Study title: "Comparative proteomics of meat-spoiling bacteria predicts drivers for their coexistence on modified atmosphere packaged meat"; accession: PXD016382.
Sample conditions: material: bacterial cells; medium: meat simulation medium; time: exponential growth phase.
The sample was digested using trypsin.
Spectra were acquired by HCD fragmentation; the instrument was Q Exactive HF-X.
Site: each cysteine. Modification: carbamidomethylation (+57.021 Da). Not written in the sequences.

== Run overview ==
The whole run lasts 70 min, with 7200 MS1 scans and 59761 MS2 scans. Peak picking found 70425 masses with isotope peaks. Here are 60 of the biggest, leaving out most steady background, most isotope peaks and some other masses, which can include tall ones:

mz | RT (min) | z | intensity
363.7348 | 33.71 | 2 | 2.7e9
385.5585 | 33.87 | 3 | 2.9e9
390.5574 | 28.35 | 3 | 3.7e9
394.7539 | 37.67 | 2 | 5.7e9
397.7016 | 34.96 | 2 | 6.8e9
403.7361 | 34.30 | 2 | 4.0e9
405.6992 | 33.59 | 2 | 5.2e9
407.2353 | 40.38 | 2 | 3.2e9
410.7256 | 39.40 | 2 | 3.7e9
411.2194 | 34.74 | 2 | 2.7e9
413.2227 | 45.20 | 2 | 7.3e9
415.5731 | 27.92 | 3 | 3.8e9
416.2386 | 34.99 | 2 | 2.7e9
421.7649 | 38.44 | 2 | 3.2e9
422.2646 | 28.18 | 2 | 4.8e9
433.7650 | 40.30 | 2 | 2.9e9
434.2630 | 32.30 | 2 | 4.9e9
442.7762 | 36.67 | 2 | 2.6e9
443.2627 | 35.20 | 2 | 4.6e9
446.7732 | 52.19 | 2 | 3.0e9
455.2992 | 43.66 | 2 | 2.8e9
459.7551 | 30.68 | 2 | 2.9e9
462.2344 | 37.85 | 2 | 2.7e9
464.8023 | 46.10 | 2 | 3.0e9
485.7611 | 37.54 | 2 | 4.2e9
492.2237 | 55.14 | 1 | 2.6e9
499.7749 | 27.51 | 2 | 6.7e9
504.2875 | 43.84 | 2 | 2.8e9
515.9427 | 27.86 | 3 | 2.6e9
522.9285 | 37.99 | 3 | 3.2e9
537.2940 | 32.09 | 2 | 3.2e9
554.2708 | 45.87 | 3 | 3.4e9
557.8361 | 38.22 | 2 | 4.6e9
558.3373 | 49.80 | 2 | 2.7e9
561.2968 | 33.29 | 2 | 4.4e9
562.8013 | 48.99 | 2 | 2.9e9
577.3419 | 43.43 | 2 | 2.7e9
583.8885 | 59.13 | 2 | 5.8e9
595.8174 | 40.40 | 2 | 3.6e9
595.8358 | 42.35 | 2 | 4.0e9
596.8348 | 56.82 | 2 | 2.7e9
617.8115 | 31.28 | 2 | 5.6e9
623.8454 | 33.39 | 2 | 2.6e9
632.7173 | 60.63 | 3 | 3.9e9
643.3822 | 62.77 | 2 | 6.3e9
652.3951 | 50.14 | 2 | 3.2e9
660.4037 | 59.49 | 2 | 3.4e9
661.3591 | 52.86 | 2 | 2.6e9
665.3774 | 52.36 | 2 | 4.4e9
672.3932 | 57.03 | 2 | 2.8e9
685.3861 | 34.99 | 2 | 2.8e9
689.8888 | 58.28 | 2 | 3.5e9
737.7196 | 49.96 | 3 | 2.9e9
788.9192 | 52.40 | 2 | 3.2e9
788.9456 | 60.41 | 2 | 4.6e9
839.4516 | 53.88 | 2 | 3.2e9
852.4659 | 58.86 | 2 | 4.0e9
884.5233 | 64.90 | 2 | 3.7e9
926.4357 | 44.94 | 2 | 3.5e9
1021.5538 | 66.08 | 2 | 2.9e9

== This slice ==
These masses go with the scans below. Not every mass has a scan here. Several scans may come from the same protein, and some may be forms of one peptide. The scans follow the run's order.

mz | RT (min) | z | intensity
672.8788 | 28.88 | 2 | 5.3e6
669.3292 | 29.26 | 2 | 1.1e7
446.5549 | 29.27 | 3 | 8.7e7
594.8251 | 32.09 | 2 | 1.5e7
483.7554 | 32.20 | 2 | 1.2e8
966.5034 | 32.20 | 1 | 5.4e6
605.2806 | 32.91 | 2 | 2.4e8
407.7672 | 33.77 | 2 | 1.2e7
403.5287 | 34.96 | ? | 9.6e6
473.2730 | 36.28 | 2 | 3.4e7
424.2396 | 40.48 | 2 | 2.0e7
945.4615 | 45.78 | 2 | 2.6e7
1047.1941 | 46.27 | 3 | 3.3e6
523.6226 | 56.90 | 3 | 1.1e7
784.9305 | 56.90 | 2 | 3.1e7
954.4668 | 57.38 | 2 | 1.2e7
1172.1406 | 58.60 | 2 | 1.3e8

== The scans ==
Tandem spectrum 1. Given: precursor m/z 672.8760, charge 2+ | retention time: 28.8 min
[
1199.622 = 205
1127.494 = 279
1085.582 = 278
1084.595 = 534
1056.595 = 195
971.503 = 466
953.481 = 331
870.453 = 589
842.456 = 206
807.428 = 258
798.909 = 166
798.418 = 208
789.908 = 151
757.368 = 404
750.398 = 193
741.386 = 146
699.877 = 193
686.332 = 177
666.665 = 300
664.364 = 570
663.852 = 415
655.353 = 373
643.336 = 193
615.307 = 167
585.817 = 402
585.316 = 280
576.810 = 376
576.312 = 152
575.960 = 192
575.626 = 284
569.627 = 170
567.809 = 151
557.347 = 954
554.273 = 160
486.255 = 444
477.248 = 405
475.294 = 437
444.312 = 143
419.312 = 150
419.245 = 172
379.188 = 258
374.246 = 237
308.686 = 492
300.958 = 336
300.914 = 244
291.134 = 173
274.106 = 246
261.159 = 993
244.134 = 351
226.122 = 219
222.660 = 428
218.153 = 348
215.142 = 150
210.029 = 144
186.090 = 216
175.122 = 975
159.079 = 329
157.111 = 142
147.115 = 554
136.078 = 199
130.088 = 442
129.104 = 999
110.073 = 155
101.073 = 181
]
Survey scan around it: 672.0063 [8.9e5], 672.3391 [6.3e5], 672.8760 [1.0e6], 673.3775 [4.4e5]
Interpretation: RQSGEQAITINK (prob. 0.99)
Fragment annotation:
[
1199.622 = 205 n/a
1127.494 = 279 n/a
1085.582 = 278 n/a
1084.595 = 534 b10
1056.595 = 195 a10
971.503 = 466 b9
953.481 = 331 n/a
870.453 = 589 b8
842.456 = 206 a8
807.428 = 258 n/a
798.909 = 166 n/a
798.418 = 208 n/a
789.908 = 151 n/a
757.368 = 404 b7
750.398 = 193 n/a
741.386 = 146 n/a
699.877 = 193 n/a
686.332 = 177 b6
666.665 = 300 n/a
664.364 = 570 prec-NH3++
663.852 = 415 n/a
655.353 = 373 n/a
643.336 = 193 n/a
615.307 = 167 n/a
585.817 = 402 y11-H2O++
585.316 = 280 n/a
576.810 = 376 n/a
576.312 = 152 n/a
575.960 = 192 n/a
575.626 = 284 n/a
569.627 = 170 n/a
567.809 = 151 n/a
557.347 = 954 n/a
554.273 = 160 n/a
486.255 = 444 b9++
477.248 = 405 b9-H2O++
475.294 = 437 y4
444.312 = 143 n/a
419.312 = 150 n/a
419.245 = 172 n/a
379.188 = 258 b7++
374.246 = 237 y3
308.686 = 492 n/a
300.958 = 336 n/a
300.914 = 244 n/a
291.134 = 173 n/a
274.106 = 246 internal SGE
261.159 = 993 y2
244.134 = 351 y2-NH3
226.122 = 219 n/a
222.660 = 428 n/a
218.153 = 348 n/a
215.142 = 150 n/a
210.029 = 144 n/a
186.090 = 216 n/a
175.122 = 975 n/a
159.079 = 329 n/a
157.111 = 142 n/a
147.115 = 554 y1
136.078 = 199 n/a
130.088 = 442 y1-NH3
129.104 = 999 y1-H2O
110.073 = 155 n/a
101.073 = 181 immonium Q
]

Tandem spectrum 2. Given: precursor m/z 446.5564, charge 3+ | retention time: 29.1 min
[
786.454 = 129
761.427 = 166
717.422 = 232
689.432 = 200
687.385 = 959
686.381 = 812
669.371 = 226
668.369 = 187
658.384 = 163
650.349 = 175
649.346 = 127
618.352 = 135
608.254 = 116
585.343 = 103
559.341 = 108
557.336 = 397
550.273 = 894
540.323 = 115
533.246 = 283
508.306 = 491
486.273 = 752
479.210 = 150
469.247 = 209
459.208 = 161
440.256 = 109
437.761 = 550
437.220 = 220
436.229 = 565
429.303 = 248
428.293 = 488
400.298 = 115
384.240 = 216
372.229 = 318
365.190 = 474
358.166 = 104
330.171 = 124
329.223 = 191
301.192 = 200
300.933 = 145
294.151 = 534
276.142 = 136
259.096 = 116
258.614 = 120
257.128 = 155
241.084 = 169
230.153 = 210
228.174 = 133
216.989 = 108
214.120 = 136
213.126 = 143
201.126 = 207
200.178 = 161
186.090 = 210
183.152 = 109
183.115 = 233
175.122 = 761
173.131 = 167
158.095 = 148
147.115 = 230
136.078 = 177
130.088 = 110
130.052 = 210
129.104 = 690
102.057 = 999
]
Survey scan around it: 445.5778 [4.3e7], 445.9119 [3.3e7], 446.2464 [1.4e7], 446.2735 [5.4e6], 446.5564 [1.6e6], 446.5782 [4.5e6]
Interpretation: KASLACVECGSR (prob. 0.90)
Fragment annotation:
[
786.454 = 129 n/a
761.427 = 166 n/a
717.422 = 232 n/a
689.432 = 200 n/a
687.385 = 959 n/a
686.381 = 812 n/a
669.371 = 226 n/a
668.369 = 187 n/a
658.384 = 163 n/a
650.349 = 175 n/a
649.346 = 127 n/a
618.352 = 135 n/a
608.254 = 116 y5
585.343 = 103 n/a
559.341 = 108 n/a
557.336 = 397 n/a
550.273 = 894 n/a
540.323 = 115 n/a
533.246 = 283 n/a
508.306 = 491 n/a
486.273 = 752 n/a
479.210 = 150 y4
469.247 = 209 n/a
459.208 = 161 n/a
440.256 = 109 n/a
437.761 = 550 n/a
437.220 = 220 n/a
436.229 = 565 n/a
429.303 = 248 n/a
428.293 = 488 n/a
400.298 = 115 n/a
384.240 = 216 n/a
372.229 = 318 n/a
365.190 = 474 n/a
358.166 = 104 n/a
330.171 = 124 n/a
329.223 = 191 n/a
301.192 = 200 n/a
300.933 = 145 n/a
294.151 = 534 n/a
276.142 = 136 n/a
259.096 = 116 n/a
258.614 = 120 n/a
257.128 = 155 n/a
241.084 = 169 n/a
230.153 = 210 n/a
228.174 = 133 n/a
216.989 = 108 n/a
214.120 = 136 n/a
213.126 = 143 n/a
201.126 = 207 n/a
200.178 = 161 n/a
186.090 = 210 n/a
183.152 = 109 n/a
183.115 = 233 b2-NH3
175.122 = 761 y1
173.131 = 167 n/a
158.095 = 148 y1-NH3
147.115 = 230 n/a
136.078 = 177 n/a
130.088 = 110 n/a
130.052 = 210 n/a
129.104 = 690 n/a
102.057 = 999 n/a
]

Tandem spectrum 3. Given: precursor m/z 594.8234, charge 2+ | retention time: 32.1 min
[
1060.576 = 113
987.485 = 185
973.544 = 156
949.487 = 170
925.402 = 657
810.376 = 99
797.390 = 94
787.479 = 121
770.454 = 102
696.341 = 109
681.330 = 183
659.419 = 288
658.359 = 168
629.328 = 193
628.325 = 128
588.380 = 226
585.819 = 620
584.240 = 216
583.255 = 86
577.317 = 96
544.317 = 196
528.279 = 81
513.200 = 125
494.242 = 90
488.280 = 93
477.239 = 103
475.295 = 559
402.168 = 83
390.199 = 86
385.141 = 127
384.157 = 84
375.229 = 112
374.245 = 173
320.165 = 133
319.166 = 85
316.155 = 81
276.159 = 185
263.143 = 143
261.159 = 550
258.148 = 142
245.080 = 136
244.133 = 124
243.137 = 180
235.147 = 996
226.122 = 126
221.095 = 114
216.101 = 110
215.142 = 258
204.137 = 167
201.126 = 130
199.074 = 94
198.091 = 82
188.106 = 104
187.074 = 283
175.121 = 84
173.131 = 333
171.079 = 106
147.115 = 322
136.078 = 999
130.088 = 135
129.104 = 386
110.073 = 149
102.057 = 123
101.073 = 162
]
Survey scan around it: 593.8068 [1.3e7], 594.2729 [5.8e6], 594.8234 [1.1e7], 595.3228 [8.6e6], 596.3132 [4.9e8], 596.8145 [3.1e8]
Relative to scan 1, the neutral mass is about 156.11 Da lighter. Recurring here: that scan's y1, y2, y3 and y4.
Interpretation: QSGEQAITINK (prob. 0.99)
Fragment annotation:
[
1060.576 = 113 y10
987.485 = 185 n/a
973.544 = 156 y9
949.487 = 170 n/a
925.402 = 657 n/a
810.376 = 99 n/a
797.390 = 94 b8-H2O
787.479 = 121 y7
770.454 = 102 y7-NH3
696.341 = 109 b7-H2O
681.330 = 183 n/a
659.419 = 288 y6
658.359 = 168 n/a
629.328 = 193 n/a
628.325 = 128 n/a
588.380 = 226 y5
585.819 = 620 prec-H2O++
584.240 = 216 b6-NH3
583.255 = 86 b6-H2O
577.317 = 96 n/a
544.317 = 196 n/a
528.279 = 81 n/a
513.200 = 125 b5-NH3
494.242 = 90 n/a
488.280 = 93 n/a
477.239 = 103 n/a
475.295 = 559 y4
402.168 = 83 b4
390.199 = 86 n/a
385.141 = 127 b4-NH3
384.157 = 84 b4-H2O
375.229 = 112 n/a
374.245 = 173 y3
320.165 = 133 n/a
319.166 = 85 n/a
316.155 = 81 n/a
276.159 = 185 n/a
263.143 = 143 n/a
261.159 = 550 y2
258.148 = 142 n/a
245.080 = 136 n/a
244.133 = 124 y2-NH3
243.137 = 180 n/a
235.147 = 996 n/a
226.122 = 126 n/a
221.095 = 114 n/a
216.101 = 110 b2
215.142 = 258 n/a
204.137 = 167 n/a
201.126 = 130 n/a
199.074 = 94 b2-NH3
198.091 = 82 b2-H2O
188.106 = 104 a2
187.074 = 283 n/a
175.121 = 84 n/a
173.131 = 333 n/a
171.079 = 106 n/a
147.115 = 322 y1
136.078 = 999 n/a
130.088 = 135 y1-NH3
129.104 = 386 y1-H2O
110.073 = 149 n/a
102.057 = 123 immonium E
101.073 = 162 a1
]

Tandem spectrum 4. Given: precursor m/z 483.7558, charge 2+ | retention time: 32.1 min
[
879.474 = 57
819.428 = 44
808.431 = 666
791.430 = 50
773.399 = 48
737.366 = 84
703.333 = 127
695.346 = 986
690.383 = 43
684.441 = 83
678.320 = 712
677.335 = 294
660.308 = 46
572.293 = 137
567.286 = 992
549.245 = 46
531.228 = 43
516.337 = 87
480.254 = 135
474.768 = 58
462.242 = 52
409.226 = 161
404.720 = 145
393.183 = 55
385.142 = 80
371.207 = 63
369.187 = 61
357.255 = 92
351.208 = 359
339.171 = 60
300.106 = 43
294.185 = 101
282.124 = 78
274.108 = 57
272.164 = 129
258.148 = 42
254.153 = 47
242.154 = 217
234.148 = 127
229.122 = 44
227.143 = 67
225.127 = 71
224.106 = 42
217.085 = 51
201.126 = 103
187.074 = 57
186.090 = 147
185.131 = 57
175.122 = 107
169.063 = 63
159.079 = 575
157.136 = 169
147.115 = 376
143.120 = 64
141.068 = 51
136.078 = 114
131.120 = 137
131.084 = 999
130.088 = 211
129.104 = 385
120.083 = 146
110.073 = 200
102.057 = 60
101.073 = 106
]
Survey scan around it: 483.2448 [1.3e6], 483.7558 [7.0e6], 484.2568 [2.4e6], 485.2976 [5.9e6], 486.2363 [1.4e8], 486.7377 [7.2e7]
Interpretation: SAIQSEGFK (prob. 0.99)
Fragment annotation:
[
879.474 = 57 y8
819.428 = 44 n/a
808.431 = 666 y7
791.430 = 50 n/a
773.399 = 48 n/a
737.366 = 84 n/a
703.333 = 127 n/a
695.346 = 986 y6
690.383 = 43 n/a
684.441 = 83 n/a
678.320 = 712 y6-NH3
677.335 = 294 y6-H2O
660.308 = 46 n/a
572.293 = 137 n/a
567.286 = 992 y5
549.245 = 46 n/a
531.228 = 43 n/a
516.337 = 87 n/a
480.254 = 135 y4
474.768 = 58 n/a
462.242 = 52 y4-H2O
409.226 = 161 n/a
404.720 = 145 y7++
393.183 = 55 n/a
385.142 = 80 n/a
371.207 = 63 n/a
369.187 = 61 n/a
357.255 = 92 n/a
351.208 = 359 y3
339.171 = 60 y6-H2O++
300.106 = 43 n/a
294.185 = 101 y2
282.124 = 78 n/a
274.108 = 57 internal SEG
272.164 = 129 b3
258.148 = 42 n/a
254.153 = 47 b3-H2O
242.154 = 217 internal IQ
234.148 = 127 n/a
229.122 = 44 n/a
227.143 = 67 n/a
225.127 = 71 n/a
224.106 = 42 n/a
217.085 = 51 internal SE
201.126 = 103 n/a
187.074 = 57 internal EG
186.090 = 147 n/a
185.131 = 57 internal AI
175.122 = 107 n/a
169.063 = 63 internal EG-H2O
159.079 = 575 b2
157.136 = 169 internal AI-CO
147.115 = 376 y1
143.120 = 64 n/a
141.068 = 51 b2-H2O
136.078 = 114 n/a
131.120 = 137 n/a
131.084 = 999 a2
130.088 = 211 y1-NH3
129.104 = 385 y1-H2O
120.083 = 146 immonium F
110.073 = 200 n/a
102.057 = 60 immonium E
101.073 = 106 immonium Q
]

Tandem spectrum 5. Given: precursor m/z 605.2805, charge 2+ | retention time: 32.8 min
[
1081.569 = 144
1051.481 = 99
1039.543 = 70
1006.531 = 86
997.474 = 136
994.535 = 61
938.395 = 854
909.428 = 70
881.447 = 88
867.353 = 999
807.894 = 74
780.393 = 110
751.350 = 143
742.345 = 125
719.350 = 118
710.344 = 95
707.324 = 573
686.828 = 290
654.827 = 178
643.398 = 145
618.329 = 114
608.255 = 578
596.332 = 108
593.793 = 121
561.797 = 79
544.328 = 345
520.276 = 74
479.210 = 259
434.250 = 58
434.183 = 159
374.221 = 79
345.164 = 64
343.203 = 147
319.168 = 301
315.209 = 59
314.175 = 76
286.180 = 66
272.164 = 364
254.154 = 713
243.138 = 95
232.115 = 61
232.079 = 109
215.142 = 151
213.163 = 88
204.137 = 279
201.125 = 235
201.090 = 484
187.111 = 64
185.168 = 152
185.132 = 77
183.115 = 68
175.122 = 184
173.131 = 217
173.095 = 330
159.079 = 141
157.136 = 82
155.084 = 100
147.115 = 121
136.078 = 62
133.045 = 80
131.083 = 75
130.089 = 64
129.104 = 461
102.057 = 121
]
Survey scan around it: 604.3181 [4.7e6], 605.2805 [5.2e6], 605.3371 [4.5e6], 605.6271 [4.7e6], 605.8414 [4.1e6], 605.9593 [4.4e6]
Relative to scan 2, this peptide measures about 128.10 Da lighter. Shared peaks include scan 2's y1, y4 and y5.
Interpretation: ASLACVECGSR (prob. 0.99)
Fragment annotation:
[
1081.569 = 144 n/a
1051.481 = 99 y9
1039.543 = 70 n/a
1006.531 = 86 n/a
997.474 = 136 n/a
994.535 = 61 n/a
938.395 = 854 y8
909.428 = 70 n/a
881.447 = 88 n/a
867.353 = 999 y7
807.894 = 74 n/a
780.393 = 110 n/a
751.350 = 143 n/a
742.345 = 125 n/a
719.350 = 118 n/a
710.344 = 95 n/a
707.324 = 573 y6
686.828 = 290 n/a
654.827 = 178 n/a
643.398 = 145 n/a
618.329 = 114 n/a
608.255 = 578 y5
596.332 = 108 n/a
593.793 = 121 n/a
561.797 = 79 n/a
544.328 = 345 n/a
520.276 = 74 n/a
479.210 = 259 y4
434.250 = 58 n/a
434.183 = 159 y7++
374.221 = 79 n/a
345.164 = 64 y6-H2O++
343.203 = 147 b4
319.168 = 301 n/a
315.209 = 59 a4
314.175 = 76 n/a
286.180 = 66 n/a
272.164 = 364 b3
254.154 = 713 b3-H2O
243.138 = 95 n/a
232.115 = 61 n/a
232.079 = 109 internal AC
215.142 = 151 n/a
213.163 = 88 n/a
204.137 = 279 n/a
201.125 = 235 internal SL
201.090 = 484 n/a
187.111 = 64 n/a
185.168 = 152 n/a
185.132 = 77 internal LA
183.115 = 68 internal SL-H2O
175.122 = 184 y1
173.131 = 217 internal SL-CO
173.095 = 330 n/a
159.079 = 141 b2
157.136 = 82 internal LA-CO
155.084 = 100 n/a
147.115 = 121 n/a
136.078 = 62 n/a
133.045 = 80 immonium C(cam)
131.083 = 75 a2
130.089 = 64 n/a
129.104 = 461 n/a
102.057 = 121 immonium E
]
Probably mixed in: AEIEGEM(ox)GDSHVGLQAR, 3+, precursor 605.63. Ions: 201.090 (b2), 314.175 (b3), 374.221 (y3), 544.328 (y5), 643.398 (y6), 1039.543 (y10)

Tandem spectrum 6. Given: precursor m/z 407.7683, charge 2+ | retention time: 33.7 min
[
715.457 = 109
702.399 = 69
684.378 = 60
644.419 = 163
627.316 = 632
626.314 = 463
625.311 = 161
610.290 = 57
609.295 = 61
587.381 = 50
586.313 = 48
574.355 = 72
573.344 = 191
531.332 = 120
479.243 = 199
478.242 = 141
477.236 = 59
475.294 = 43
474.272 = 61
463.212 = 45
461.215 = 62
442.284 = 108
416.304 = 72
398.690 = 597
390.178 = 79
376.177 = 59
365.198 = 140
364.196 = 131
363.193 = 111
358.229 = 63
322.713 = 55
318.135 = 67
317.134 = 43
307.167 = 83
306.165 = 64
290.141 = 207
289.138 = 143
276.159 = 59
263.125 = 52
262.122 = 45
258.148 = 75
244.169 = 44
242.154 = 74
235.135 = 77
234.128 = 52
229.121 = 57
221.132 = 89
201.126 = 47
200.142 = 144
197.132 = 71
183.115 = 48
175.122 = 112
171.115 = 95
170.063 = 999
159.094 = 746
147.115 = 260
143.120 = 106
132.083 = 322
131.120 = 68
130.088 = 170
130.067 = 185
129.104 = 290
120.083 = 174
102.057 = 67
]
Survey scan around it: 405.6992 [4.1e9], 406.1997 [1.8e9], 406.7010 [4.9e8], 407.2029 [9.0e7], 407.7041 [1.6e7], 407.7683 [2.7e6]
Interpretation: VALDRLK (prob. 0.90)
Fragment annotation:
[
715.457 = 109 y6
702.399 = 69 n/a
684.378 = 60 n/a
644.419 = 163 y5
627.316 = 632 n/a
626.314 = 463 n/a
625.311 = 161 n/a
610.290 = 57 n/a
609.295 = 61 n/a
587.381 = 50 n/a
586.313 = 48 n/a
574.355 = 72 n/a
573.344 = 191 n/a
531.332 = 120 y4
479.243 = 199 n/a
478.242 = 141 n/a
477.236 = 59 n/a
475.294 = 43 n/a
474.272 = 61 n/a
463.212 = 45 n/a
461.215 = 62 n/a
442.284 = 108 n/a
416.304 = 72 y3
398.690 = 597 n/a
390.178 = 79 n/a
376.177 = 59 n/a
365.198 = 140 n/a
364.196 = 131 n/a
363.193 = 111 n/a
358.229 = 63 y6++
322.713 = 55 y5++
318.135 = 67 n/a
317.134 = 43 n/a
307.167 = 83 n/a
306.165 = 64 n/a
290.141 = 207 n/a
289.138 = 143 n/a
276.159 = 59 n/a
263.125 = 52 n/a
262.122 = 45 n/a
258.148 = 75 n/a
244.169 = 44 n/a
242.154 = 74 n/a
235.135 = 77 n/a
234.128 = 52 n/a
229.121 = 57 n/a
221.132 = 89 n/a
201.126 = 47 n/a
200.142 = 144 n/a
197.132 = 71 n/a
183.115 = 48 n/a
175.122 = 112 n/a
171.115 = 95 b2
170.063 = 999 n/a
159.094 = 746 n/a
147.115 = 260 y1
143.120 = 106 a2
132.083 = 322 n/a
131.120 = 68 n/a
130.088 = 170 y1-NH3
130.067 = 185 n/a
129.104 = 290 y1-H2O
120.083 = 174 n/a
102.057 = 67 n/a
]

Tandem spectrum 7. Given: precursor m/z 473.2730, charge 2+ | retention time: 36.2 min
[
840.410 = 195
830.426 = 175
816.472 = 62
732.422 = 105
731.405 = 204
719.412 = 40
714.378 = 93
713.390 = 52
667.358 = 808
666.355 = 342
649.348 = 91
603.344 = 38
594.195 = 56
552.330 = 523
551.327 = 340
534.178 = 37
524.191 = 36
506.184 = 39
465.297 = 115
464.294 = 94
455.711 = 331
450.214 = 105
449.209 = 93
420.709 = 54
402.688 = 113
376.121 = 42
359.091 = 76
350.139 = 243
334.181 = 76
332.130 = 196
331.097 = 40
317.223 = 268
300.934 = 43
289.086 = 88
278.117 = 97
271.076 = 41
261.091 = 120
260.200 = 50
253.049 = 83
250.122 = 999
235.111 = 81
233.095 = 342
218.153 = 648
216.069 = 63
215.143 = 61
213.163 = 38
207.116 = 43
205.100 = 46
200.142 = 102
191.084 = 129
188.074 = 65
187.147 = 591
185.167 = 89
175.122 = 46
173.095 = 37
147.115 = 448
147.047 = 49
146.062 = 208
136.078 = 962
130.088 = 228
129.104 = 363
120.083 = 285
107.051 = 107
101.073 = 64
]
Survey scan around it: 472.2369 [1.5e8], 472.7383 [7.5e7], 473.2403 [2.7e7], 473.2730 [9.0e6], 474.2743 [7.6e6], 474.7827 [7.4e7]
Interpretation: TIQEDVIK (prob. 0.95)
Fragment annotation:
[
840.410 = 195 n/a
830.426 = 175 n/a
816.472 = 62 n/a
732.422 = 105 n/a
731.405 = 204 y6
719.412 = 40 n/a
714.378 = 93 y6-NH3
713.390 = 52 y6-H2O
667.358 = 808 n/a
666.355 = 342 n/a
649.348 = 91 n/a
603.344 = 38 y5
594.195 = 56 n/a
552.330 = 523 n/a
551.327 = 340 n/a
534.178 = 37 n/a
524.191 = 36 n/a
506.184 = 39 n/a
465.297 = 115 n/a
464.294 = 94 n/a
455.711 = 331 n/a
450.214 = 105 n/a
449.209 = 93 n/a
420.709 = 54 n/a
402.688 = 113 n/a
376.121 = 42 n/a
359.091 = 76 n/a
350.139 = 243 n/a
334.181 = 76 n/a
332.130 = 196 n/a
331.097 = 40 n/a
317.223 = 268 n/a
300.934 = 43 n/a
289.086 = 88 n/a
278.117 = 97 n/a
271.076 = 41 n/a
261.091 = 120 n/a
260.200 = 50 y2
253.049 = 83 n/a
250.122 = 999 n/a
235.111 = 81 n/a
233.095 = 342 n/a
218.153 = 648 n/a
216.069 = 63 n/a
215.143 = 61 b2
213.163 = 38 n/a
207.116 = 43 n/a
205.100 = 46 n/a
200.142 = 102 n/a
191.084 = 129 n/a
188.074 = 65 n/a
187.147 = 591 a2
185.167 = 89 n/a
175.122 = 46 n/a
173.095 = 37 n/a
147.115 = 448 y1
147.047 = 49 n/a
146.062 = 208 n/a
136.078 = 962 n/a
130.088 = 228 y1-NH3
129.104 = 363 y1-H2O
120.083 = 285 n/a
107.051 = 107 n/a
101.073 = 64 immonium Q
]
Probably mixed in: NYDSFVAK, 2+, precursor 472.24. Ions: 218.153 (y2), 278.117 (b2), 317.223 (y3), 464.294 (y4), 551.327 (y5), 666.355 (y6)

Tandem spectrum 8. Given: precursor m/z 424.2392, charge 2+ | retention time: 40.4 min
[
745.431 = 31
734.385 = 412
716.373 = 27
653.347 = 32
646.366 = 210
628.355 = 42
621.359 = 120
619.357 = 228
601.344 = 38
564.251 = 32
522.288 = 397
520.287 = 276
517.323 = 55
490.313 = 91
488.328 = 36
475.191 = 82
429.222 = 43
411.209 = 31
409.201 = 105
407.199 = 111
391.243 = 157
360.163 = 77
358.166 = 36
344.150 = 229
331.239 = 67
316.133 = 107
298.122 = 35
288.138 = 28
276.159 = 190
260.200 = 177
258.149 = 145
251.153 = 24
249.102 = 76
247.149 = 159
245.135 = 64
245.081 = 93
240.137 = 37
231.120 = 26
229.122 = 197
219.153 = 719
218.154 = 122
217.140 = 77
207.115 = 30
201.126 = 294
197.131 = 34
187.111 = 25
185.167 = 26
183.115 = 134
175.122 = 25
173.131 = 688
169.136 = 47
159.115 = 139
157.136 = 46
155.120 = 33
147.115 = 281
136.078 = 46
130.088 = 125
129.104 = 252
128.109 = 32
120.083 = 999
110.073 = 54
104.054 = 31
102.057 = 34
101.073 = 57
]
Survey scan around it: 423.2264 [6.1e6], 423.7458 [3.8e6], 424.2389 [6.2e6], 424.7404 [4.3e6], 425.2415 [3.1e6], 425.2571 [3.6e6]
Interpretation: LDEVMLK (prob. 0.99)
Fragment annotation:
[
745.431 = 31 n/a
734.385 = 412 y6
716.373 = 27 y6-H2O
653.347 = 32 n/a
646.366 = 210 n/a
628.355 = 42 n/a
621.359 = 120 n/a
619.357 = 228 y5
601.344 = 38 y5-H2O
564.251 = 32 n/a
522.288 = 397 n/a
520.287 = 276 n/a
517.323 = 55 n/a
490.313 = 91 y4
488.328 = 36 n/a
475.191 = 82 internal DEVM
429.222 = 43 n/a
411.209 = 31 n/a
409.201 = 105 n/a
407.199 = 111 n/a
391.243 = 157 y3
360.163 = 77 internal EVM
358.166 = 36 b3
344.150 = 229 internal DEV
331.239 = 67 n/a
316.133 = 107 n/a
298.122 = 35 n/a
288.138 = 28 n/a
276.159 = 190 n/a
260.200 = 177 y2
258.149 = 145 n/a
251.153 = 24 n/a
249.102 = 76 n/a
247.149 = 159 n/a
245.135 = 64 n/a
245.081 = 93 n/a
240.137 = 37 n/a
231.120 = 26 n/a
229.122 = 197 b2
219.153 = 719 n/a
218.154 = 122 n/a
217.140 = 77 n/a
207.115 = 30 n/a
201.126 = 294 a2
197.131 = 34 n/a
187.111 = 25 n/a
185.167 = 26 n/a
183.115 = 134 n/a
175.122 = 25 n/a
173.131 = 688 n/a
169.136 = 47 n/a
159.115 = 139 n/a
157.136 = 46 n/a
155.120 = 33 n/a
147.115 = 281 y1
136.078 = 46 n/a
130.088 = 125 y1-NH3
129.104 = 252 y1-H2O
128.109 = 32 n/a
120.083 = 999 n/a
110.073 = 54 n/a
104.054 = 31 immonium M
102.057 = 34 immonium E
101.073 = 57 n/a
]

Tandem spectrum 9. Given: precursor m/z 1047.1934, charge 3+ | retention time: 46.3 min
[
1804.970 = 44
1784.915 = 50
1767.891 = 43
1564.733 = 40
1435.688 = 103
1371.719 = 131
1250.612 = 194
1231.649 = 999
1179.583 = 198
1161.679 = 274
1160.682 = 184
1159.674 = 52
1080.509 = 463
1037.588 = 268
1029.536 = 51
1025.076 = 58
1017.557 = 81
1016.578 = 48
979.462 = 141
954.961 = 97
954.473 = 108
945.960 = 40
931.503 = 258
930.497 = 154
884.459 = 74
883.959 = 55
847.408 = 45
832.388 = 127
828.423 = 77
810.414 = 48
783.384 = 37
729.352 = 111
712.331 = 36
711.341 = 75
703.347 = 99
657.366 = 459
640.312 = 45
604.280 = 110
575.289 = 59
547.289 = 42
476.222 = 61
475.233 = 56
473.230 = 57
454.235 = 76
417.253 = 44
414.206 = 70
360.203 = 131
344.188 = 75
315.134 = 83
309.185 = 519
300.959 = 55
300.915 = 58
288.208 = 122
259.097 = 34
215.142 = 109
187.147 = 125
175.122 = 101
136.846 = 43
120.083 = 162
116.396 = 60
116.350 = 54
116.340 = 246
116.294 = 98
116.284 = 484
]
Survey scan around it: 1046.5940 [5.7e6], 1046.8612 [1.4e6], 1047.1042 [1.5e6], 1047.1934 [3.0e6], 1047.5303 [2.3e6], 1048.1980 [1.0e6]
Interpretation: HFSAIQSEGFKTLEEGQAVTFEVEDGQR (prob. 0.90)
Fragment annotation:
[
1804.970 = 44 n/a
1784.915 = 50 n/a
1767.891 = 43 n/a
1564.733 = 40 y14
1435.688 = 103 y13
1371.719 = 131 n/a
1250.612 = 194 y11
1231.649 = 999 n/a
1179.583 = 198 y10
1161.679 = 274 n/a
1160.682 = 184 n/a
1159.674 = 52 n/a
1080.509 = 463 y9
1037.588 = 268 n/a
1029.536 = 51 n/a
1025.076 = 58 n/a
1017.557 = 81 n/a
1016.578 = 48 n/a
979.462 = 141 y8
954.961 = 97 n/a
954.473 = 108 y17++
945.960 = 40 y17-NH3++
931.503 = 258 n/a
930.497 = 154 n/a
884.459 = 74 n/a
883.959 = 55 n/a
847.408 = 45 y15++
832.388 = 127 y7
828.423 = 77 n/a
810.414 = 48 n/a
783.384 = 37 n/a
729.352 = 111 n/a
712.331 = 36 n/a
711.341 = 75 n/a
703.347 = 99 y6
657.366 = 459 n/a
640.312 = 45 n/a
604.280 = 110 y5
575.289 = 59 n/a
547.289 = 42 n/a
476.222 = 61 n/a
475.233 = 56 y4
473.230 = 57 internal TLEE
454.235 = 76 n/a
417.253 = 44 n/a
414.206 = 70 n/a
360.203 = 131 y3
344.188 = 75 internal TLE
315.134 = 83 internal EGQ
309.185 = 519 n/a
300.959 = 55 n/a
300.915 = 58 n/a
288.208 = 122 n/a
259.097 = 34 n/a
215.142 = 109 n/a
187.147 = 125 n/a
175.122 = 101 y1
136.846 = 43 n/a
120.083 = 162 immonium F
116.396 = 60 n/a
116.350 = 54 n/a
116.340 = 246 n/a
116.294 = 98 n/a
116.284 = 484 n/a
]

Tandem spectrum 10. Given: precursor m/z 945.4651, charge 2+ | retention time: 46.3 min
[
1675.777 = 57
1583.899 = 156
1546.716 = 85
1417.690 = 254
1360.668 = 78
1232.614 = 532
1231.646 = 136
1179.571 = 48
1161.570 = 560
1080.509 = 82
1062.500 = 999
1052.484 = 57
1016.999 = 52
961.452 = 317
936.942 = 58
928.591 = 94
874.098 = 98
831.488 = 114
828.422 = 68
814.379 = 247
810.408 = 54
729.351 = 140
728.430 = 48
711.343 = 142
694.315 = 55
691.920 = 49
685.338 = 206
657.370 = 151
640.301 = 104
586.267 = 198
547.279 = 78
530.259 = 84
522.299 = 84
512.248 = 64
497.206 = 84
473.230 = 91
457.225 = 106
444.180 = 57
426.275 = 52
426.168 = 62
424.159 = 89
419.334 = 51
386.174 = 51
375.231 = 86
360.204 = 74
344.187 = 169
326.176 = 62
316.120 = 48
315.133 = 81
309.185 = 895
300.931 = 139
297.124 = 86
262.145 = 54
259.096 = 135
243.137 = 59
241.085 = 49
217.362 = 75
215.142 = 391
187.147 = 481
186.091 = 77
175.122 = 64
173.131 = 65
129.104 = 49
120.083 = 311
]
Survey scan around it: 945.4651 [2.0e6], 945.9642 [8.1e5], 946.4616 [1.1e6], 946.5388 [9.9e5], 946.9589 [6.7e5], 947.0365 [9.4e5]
Interpretation: TLEEGQAVTFEVED(-h2o)GQR (prob. 0.85); other (prob. 0.15)
Fragment annotation:
[
1675.777 = 57 y15
1583.899 = 156 n/a
1546.716 = 85 n/a
1417.690 = 254 y13
1360.668 = 78 y12
1232.614 = 532 y11
1231.646 = 136 n/a
1179.571 = 48 n/a
1161.570 = 560 y10
1080.509 = 82 n/a
1062.500 = 999 y9
1052.484 = 57 n/a
1016.999 = 52 n/a
961.452 = 317 y8
936.942 = 58 prec-NH3++
928.591 = 94 n/a
874.098 = 98 n/a
831.488 = 114 n/a
828.422 = 68 b8
814.379 = 247 y7
810.408 = 54 b8-H2O
729.351 = 140 b7
728.430 = 48 n/a
711.343 = 142 b7-H2O
694.315 = 55 n/a
691.920 = 49 n/a
685.338 = 206 y6
657.370 = 151 n/a
640.301 = 104 b6-H2O
586.267 = 198 y5
547.279 = 78 n/a
530.259 = 84 b5
522.299 = 84 n/a
512.248 = 64 n/a
497.206 = 84 n/a
473.230 = 91 b4
457.225 = 106 y4
444.180 = 57 internal EEGQ
426.275 = 52 n/a
426.168 = 62 n/a
424.159 = 89 n/a
419.334 = 51 n/a
386.174 = 51 internal EGQA
375.231 = 86 n/a
360.204 = 74 y3
344.187 = 169 b3
326.176 = 62 b3-H2O
316.120 = 48 internal EEG
315.133 = 81 internal EGQ
309.185 = 895 n/a
300.931 = 139 n/a
297.124 = 86 internal EGQ-H2O
262.145 = 54 n/a
259.096 = 135 internal EE
243.137 = 59 internal LE
241.085 = 49 internal EE-H2O
217.362 = 75 n/a
215.142 = 391 b2
187.147 = 481 a2
186.091 = 77 internal GQ
175.122 = 64 y1
173.131 = 65 n/a
129.104 = 49 n/a
120.083 = 311 immonium F
]

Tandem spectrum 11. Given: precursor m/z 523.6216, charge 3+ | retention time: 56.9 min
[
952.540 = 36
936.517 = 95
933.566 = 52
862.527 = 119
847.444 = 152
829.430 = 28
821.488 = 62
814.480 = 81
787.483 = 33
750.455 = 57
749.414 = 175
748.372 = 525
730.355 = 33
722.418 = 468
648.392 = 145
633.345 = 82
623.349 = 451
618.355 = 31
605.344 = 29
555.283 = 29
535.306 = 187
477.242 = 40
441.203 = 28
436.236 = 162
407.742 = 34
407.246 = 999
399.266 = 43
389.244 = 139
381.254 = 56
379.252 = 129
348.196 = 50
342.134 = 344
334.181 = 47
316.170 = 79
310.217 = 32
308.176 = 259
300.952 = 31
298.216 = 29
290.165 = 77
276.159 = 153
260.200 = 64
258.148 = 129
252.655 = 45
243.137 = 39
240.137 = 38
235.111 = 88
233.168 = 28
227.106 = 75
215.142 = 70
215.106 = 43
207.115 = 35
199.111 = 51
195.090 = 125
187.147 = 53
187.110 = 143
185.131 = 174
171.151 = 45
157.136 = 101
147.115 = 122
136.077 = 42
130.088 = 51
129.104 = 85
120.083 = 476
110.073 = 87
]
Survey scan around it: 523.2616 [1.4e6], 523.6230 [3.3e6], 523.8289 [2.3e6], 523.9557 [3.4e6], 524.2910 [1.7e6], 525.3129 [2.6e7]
Interpretation: HGLVPEDVVSFIEK (prob. 0.99)
Fragment annotation:
[
952.540 = 36 n/a
936.517 = 95 y8
933.566 = 52 n/a
862.527 = 119 n/a
847.444 = 152 b8
829.430 = 28 b8-H2O
821.488 = 62 y7
814.480 = 81 n/a
787.483 = 33 n/a
750.455 = 57 n/a
749.414 = 175 n/a
748.372 = 525 b7
730.355 = 33 b7-H2O
722.418 = 468 y6
648.392 = 145 n/a
633.345 = 82 b6
623.349 = 451 y5
618.355 = 31 n/a
605.344 = 29 n/a
555.283 = 29 n/a
535.306 = 187 n/a
477.242 = 40 internal SFIE
441.203 = 28 internal VPED
436.236 = 162 n/a
407.742 = 34 n/a
407.246 = 999 b4
399.266 = 43 n/a
389.244 = 139 y3
381.254 = 56 n/a
379.252 = 129 a4
348.196 = 50 internal SFI
342.134 = 344 internal PED
334.181 = 47 internal VSF
316.170 = 79 internal VSF-H2O
310.217 = 32 internal LVP
308.176 = 259 b3
300.952 = 31 n/a
298.216 = 29 n/a
290.165 = 77 b3-H2O
276.159 = 153 y2
260.200 = 64 n/a
258.148 = 129 y2-H2O
252.655 = 45 b5++
243.137 = 39 internal IE
240.137 = 38 n/a
235.111 = 88 internal SF
233.168 = 28 n/a
227.106 = 75 internal PE
215.142 = 70 internal IE-CO
215.106 = 43 internal DV
207.115 = 35 internal SF-CO
199.111 = 51 internal PE-CO
195.090 = 125 b2
187.147 = 53 n/a
187.110 = 143 internal VS
185.131 = 174 n/a
171.151 = 45 n/a
157.136 = 101 n/a
147.115 = 122 y1
136.077 = 42 n/a
130.088 = 51 y1-NH3
129.104 = 85 y1-H2O
120.083 = 476 immonium F
110.073 = 87 immonium H
]
Probably mixed in: LALTLVGGFR, 2+, precursor 523.83. Ions: 185.131 (b2), 298.216 (b3), 399.266 (b4), 436.236 (y4), 535.306 (y5), 648.392 (y6), 862.527 (y8), 933.566 (y9)

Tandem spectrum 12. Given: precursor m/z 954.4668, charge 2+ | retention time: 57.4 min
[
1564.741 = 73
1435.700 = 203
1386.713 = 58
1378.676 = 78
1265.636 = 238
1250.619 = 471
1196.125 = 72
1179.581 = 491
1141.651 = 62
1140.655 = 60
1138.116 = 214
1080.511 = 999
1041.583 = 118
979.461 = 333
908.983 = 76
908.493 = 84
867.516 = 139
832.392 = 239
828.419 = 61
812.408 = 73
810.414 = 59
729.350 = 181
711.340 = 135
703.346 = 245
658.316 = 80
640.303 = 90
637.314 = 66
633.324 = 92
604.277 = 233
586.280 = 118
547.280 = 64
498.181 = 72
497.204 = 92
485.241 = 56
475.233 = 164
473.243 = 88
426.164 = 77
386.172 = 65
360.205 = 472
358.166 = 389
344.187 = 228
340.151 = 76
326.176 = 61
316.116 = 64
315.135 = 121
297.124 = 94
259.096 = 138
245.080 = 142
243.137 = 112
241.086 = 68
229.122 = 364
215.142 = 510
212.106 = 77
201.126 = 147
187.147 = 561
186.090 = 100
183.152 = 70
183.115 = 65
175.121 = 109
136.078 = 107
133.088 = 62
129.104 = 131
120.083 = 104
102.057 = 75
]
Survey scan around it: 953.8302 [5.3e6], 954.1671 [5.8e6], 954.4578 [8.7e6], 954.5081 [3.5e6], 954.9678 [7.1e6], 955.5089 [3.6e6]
Compared with scan 10, the neutral mass is about 18.00 Da heavier. Recurring here: that scan's b2, b3, b7, b8, y1 and y3. Shifted by that mass: that scan's y4 to 475.233, y5 to 604.277, y6 to 703.346, y7 to 832.392, y8 to 979.461.
Interpretation: TLEEGQAVTFEVEDGQR (prob. 0.99)
Fragment annotation:
[
1564.741 = 73 y14
1435.700 = 203 y13
1386.713 = 58 n/a
1378.676 = 78 y12
1265.636 = 238 n/a
1250.619 = 471 y11
1196.125 = 72 n/a
1179.581 = 491 y10
1141.651 = 62 n/a
1140.655 = 60 n/a
1138.116 = 214 n/a
1080.511 = 999 y9
1041.583 = 118 n/a
979.461 = 333 y8
908.983 = 76 n/a
908.493 = 84 n/a
867.516 = 139 n/a
832.392 = 239 y7
828.419 = 61 b8
812.408 = 73 n/a
810.414 = 59 b8-H2O
729.350 = 181 b7
711.340 = 135 b7-H2O
703.346 = 245 y6
658.316 = 80 b6
640.303 = 90 b6-H2O
637.314 = 66 n/a
633.324 = 92 n/a
604.277 = 233 y5
586.280 = 118 n/a
547.280 = 64 n/a
498.181 = 72 n/a
497.204 = 92 n/a
485.241 = 56 n/a
475.233 = 164 y4
473.243 = 88 n/a
426.164 = 77 n/a
386.172 = 65 internal EGQA
360.205 = 472 y3
358.166 = 389 internal EVE
344.187 = 228 b3
340.151 = 76 n/a
326.176 = 61 b3-H2O
316.116 = 64 internal EEG
315.135 = 121 internal EGQ
297.124 = 94 internal EGQ-H2O
259.096 = 138 internal EE
245.080 = 142 internal ED
243.137 = 112 internal LE
241.086 = 68 internal EE-H2O
229.122 = 364 internal EV
215.142 = 510 b2
212.106 = 77 n/a
201.126 = 147 internal VT
187.147 = 561 a2
186.090 = 100 internal GQ
183.152 = 70 n/a
183.115 = 65 internal VT-H2O
175.121 = 109 y1
136.078 = 107 n/a
133.088 = 62 n/a
129.104 = 131 n/a
120.083 = 104 immonium F
102.057 = 75 immonium E
]

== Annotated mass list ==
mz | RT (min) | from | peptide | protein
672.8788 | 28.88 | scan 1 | RQSGEQAITINK | Divergent PAP2 family protein (A0A1D2L1H4)
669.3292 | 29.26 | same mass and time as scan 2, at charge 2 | KASLACVECGSR | rpmG
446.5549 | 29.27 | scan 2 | KASLACVECGSR | rpmG
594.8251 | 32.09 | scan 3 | QSGEQAITINK | Divergent PAP2 family protein (A0A1D2L1H4)
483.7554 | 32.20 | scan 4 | SAIQSEGFK | cspC
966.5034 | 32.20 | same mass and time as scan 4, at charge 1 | SAIQSEGFK | cspC
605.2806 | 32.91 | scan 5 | ASLACVECGSR | rpmG
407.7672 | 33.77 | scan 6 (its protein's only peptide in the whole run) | VALDRLK | Tyrosine-protein kinase CpsD (A0AAW9JWT4) (rests on one peptide)
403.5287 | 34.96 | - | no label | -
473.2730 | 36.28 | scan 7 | TIQEDVIK | Pyridoxal phosphate homeostasis protein (A0A1D2LWJ8)
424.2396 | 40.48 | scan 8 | LDEVMLK | yozG
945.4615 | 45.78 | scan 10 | TLEEGQAVTFEVED(-h2o)GQR | cspC
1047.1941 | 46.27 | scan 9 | HFSAIQSEGFKTLEEGQAVTFEVEDGQR | cspC
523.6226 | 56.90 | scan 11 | HGLVPEDVVSFIEK | Pyridoxal phosphate homeostasis protein (A0A1D2LWJ8)
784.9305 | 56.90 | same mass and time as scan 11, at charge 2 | HGLVPEDVVSFIEK | Pyridoxal phosphate homeostasis protein (A0A1D2LWJ8)
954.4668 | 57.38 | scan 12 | TLEEGQAVTFEVEDGQR | cspC
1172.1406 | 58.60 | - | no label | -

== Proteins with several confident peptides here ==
- Scans 1 and 3: 2 peptides of Divergent PAP2 family protein (BTBSAS_220013, A0A1D2L1H4). These scans cover residues 90-101 of its 159 residues.
- Scans 2 and 5: 2 peptides of Large ribosomal subunit protein bL33 (rpmG, A0A1D2KGP9). These scans cover residues 4-15 of its 49 residues.
- Scans 4, 9, 10 and 12: 3 peptides of Cold-shock protein (cspC, A0A1D2L855). These scans cover residues 29-56 of its 66 residues.
- Scans 7 and 11: 2 peptides of Pyridoxal phosphate homeostasis protein (BTBSAS_30107, A0A1D2LWJ8). These scans cover residues 130-143 and 177-184 of its 224 residues.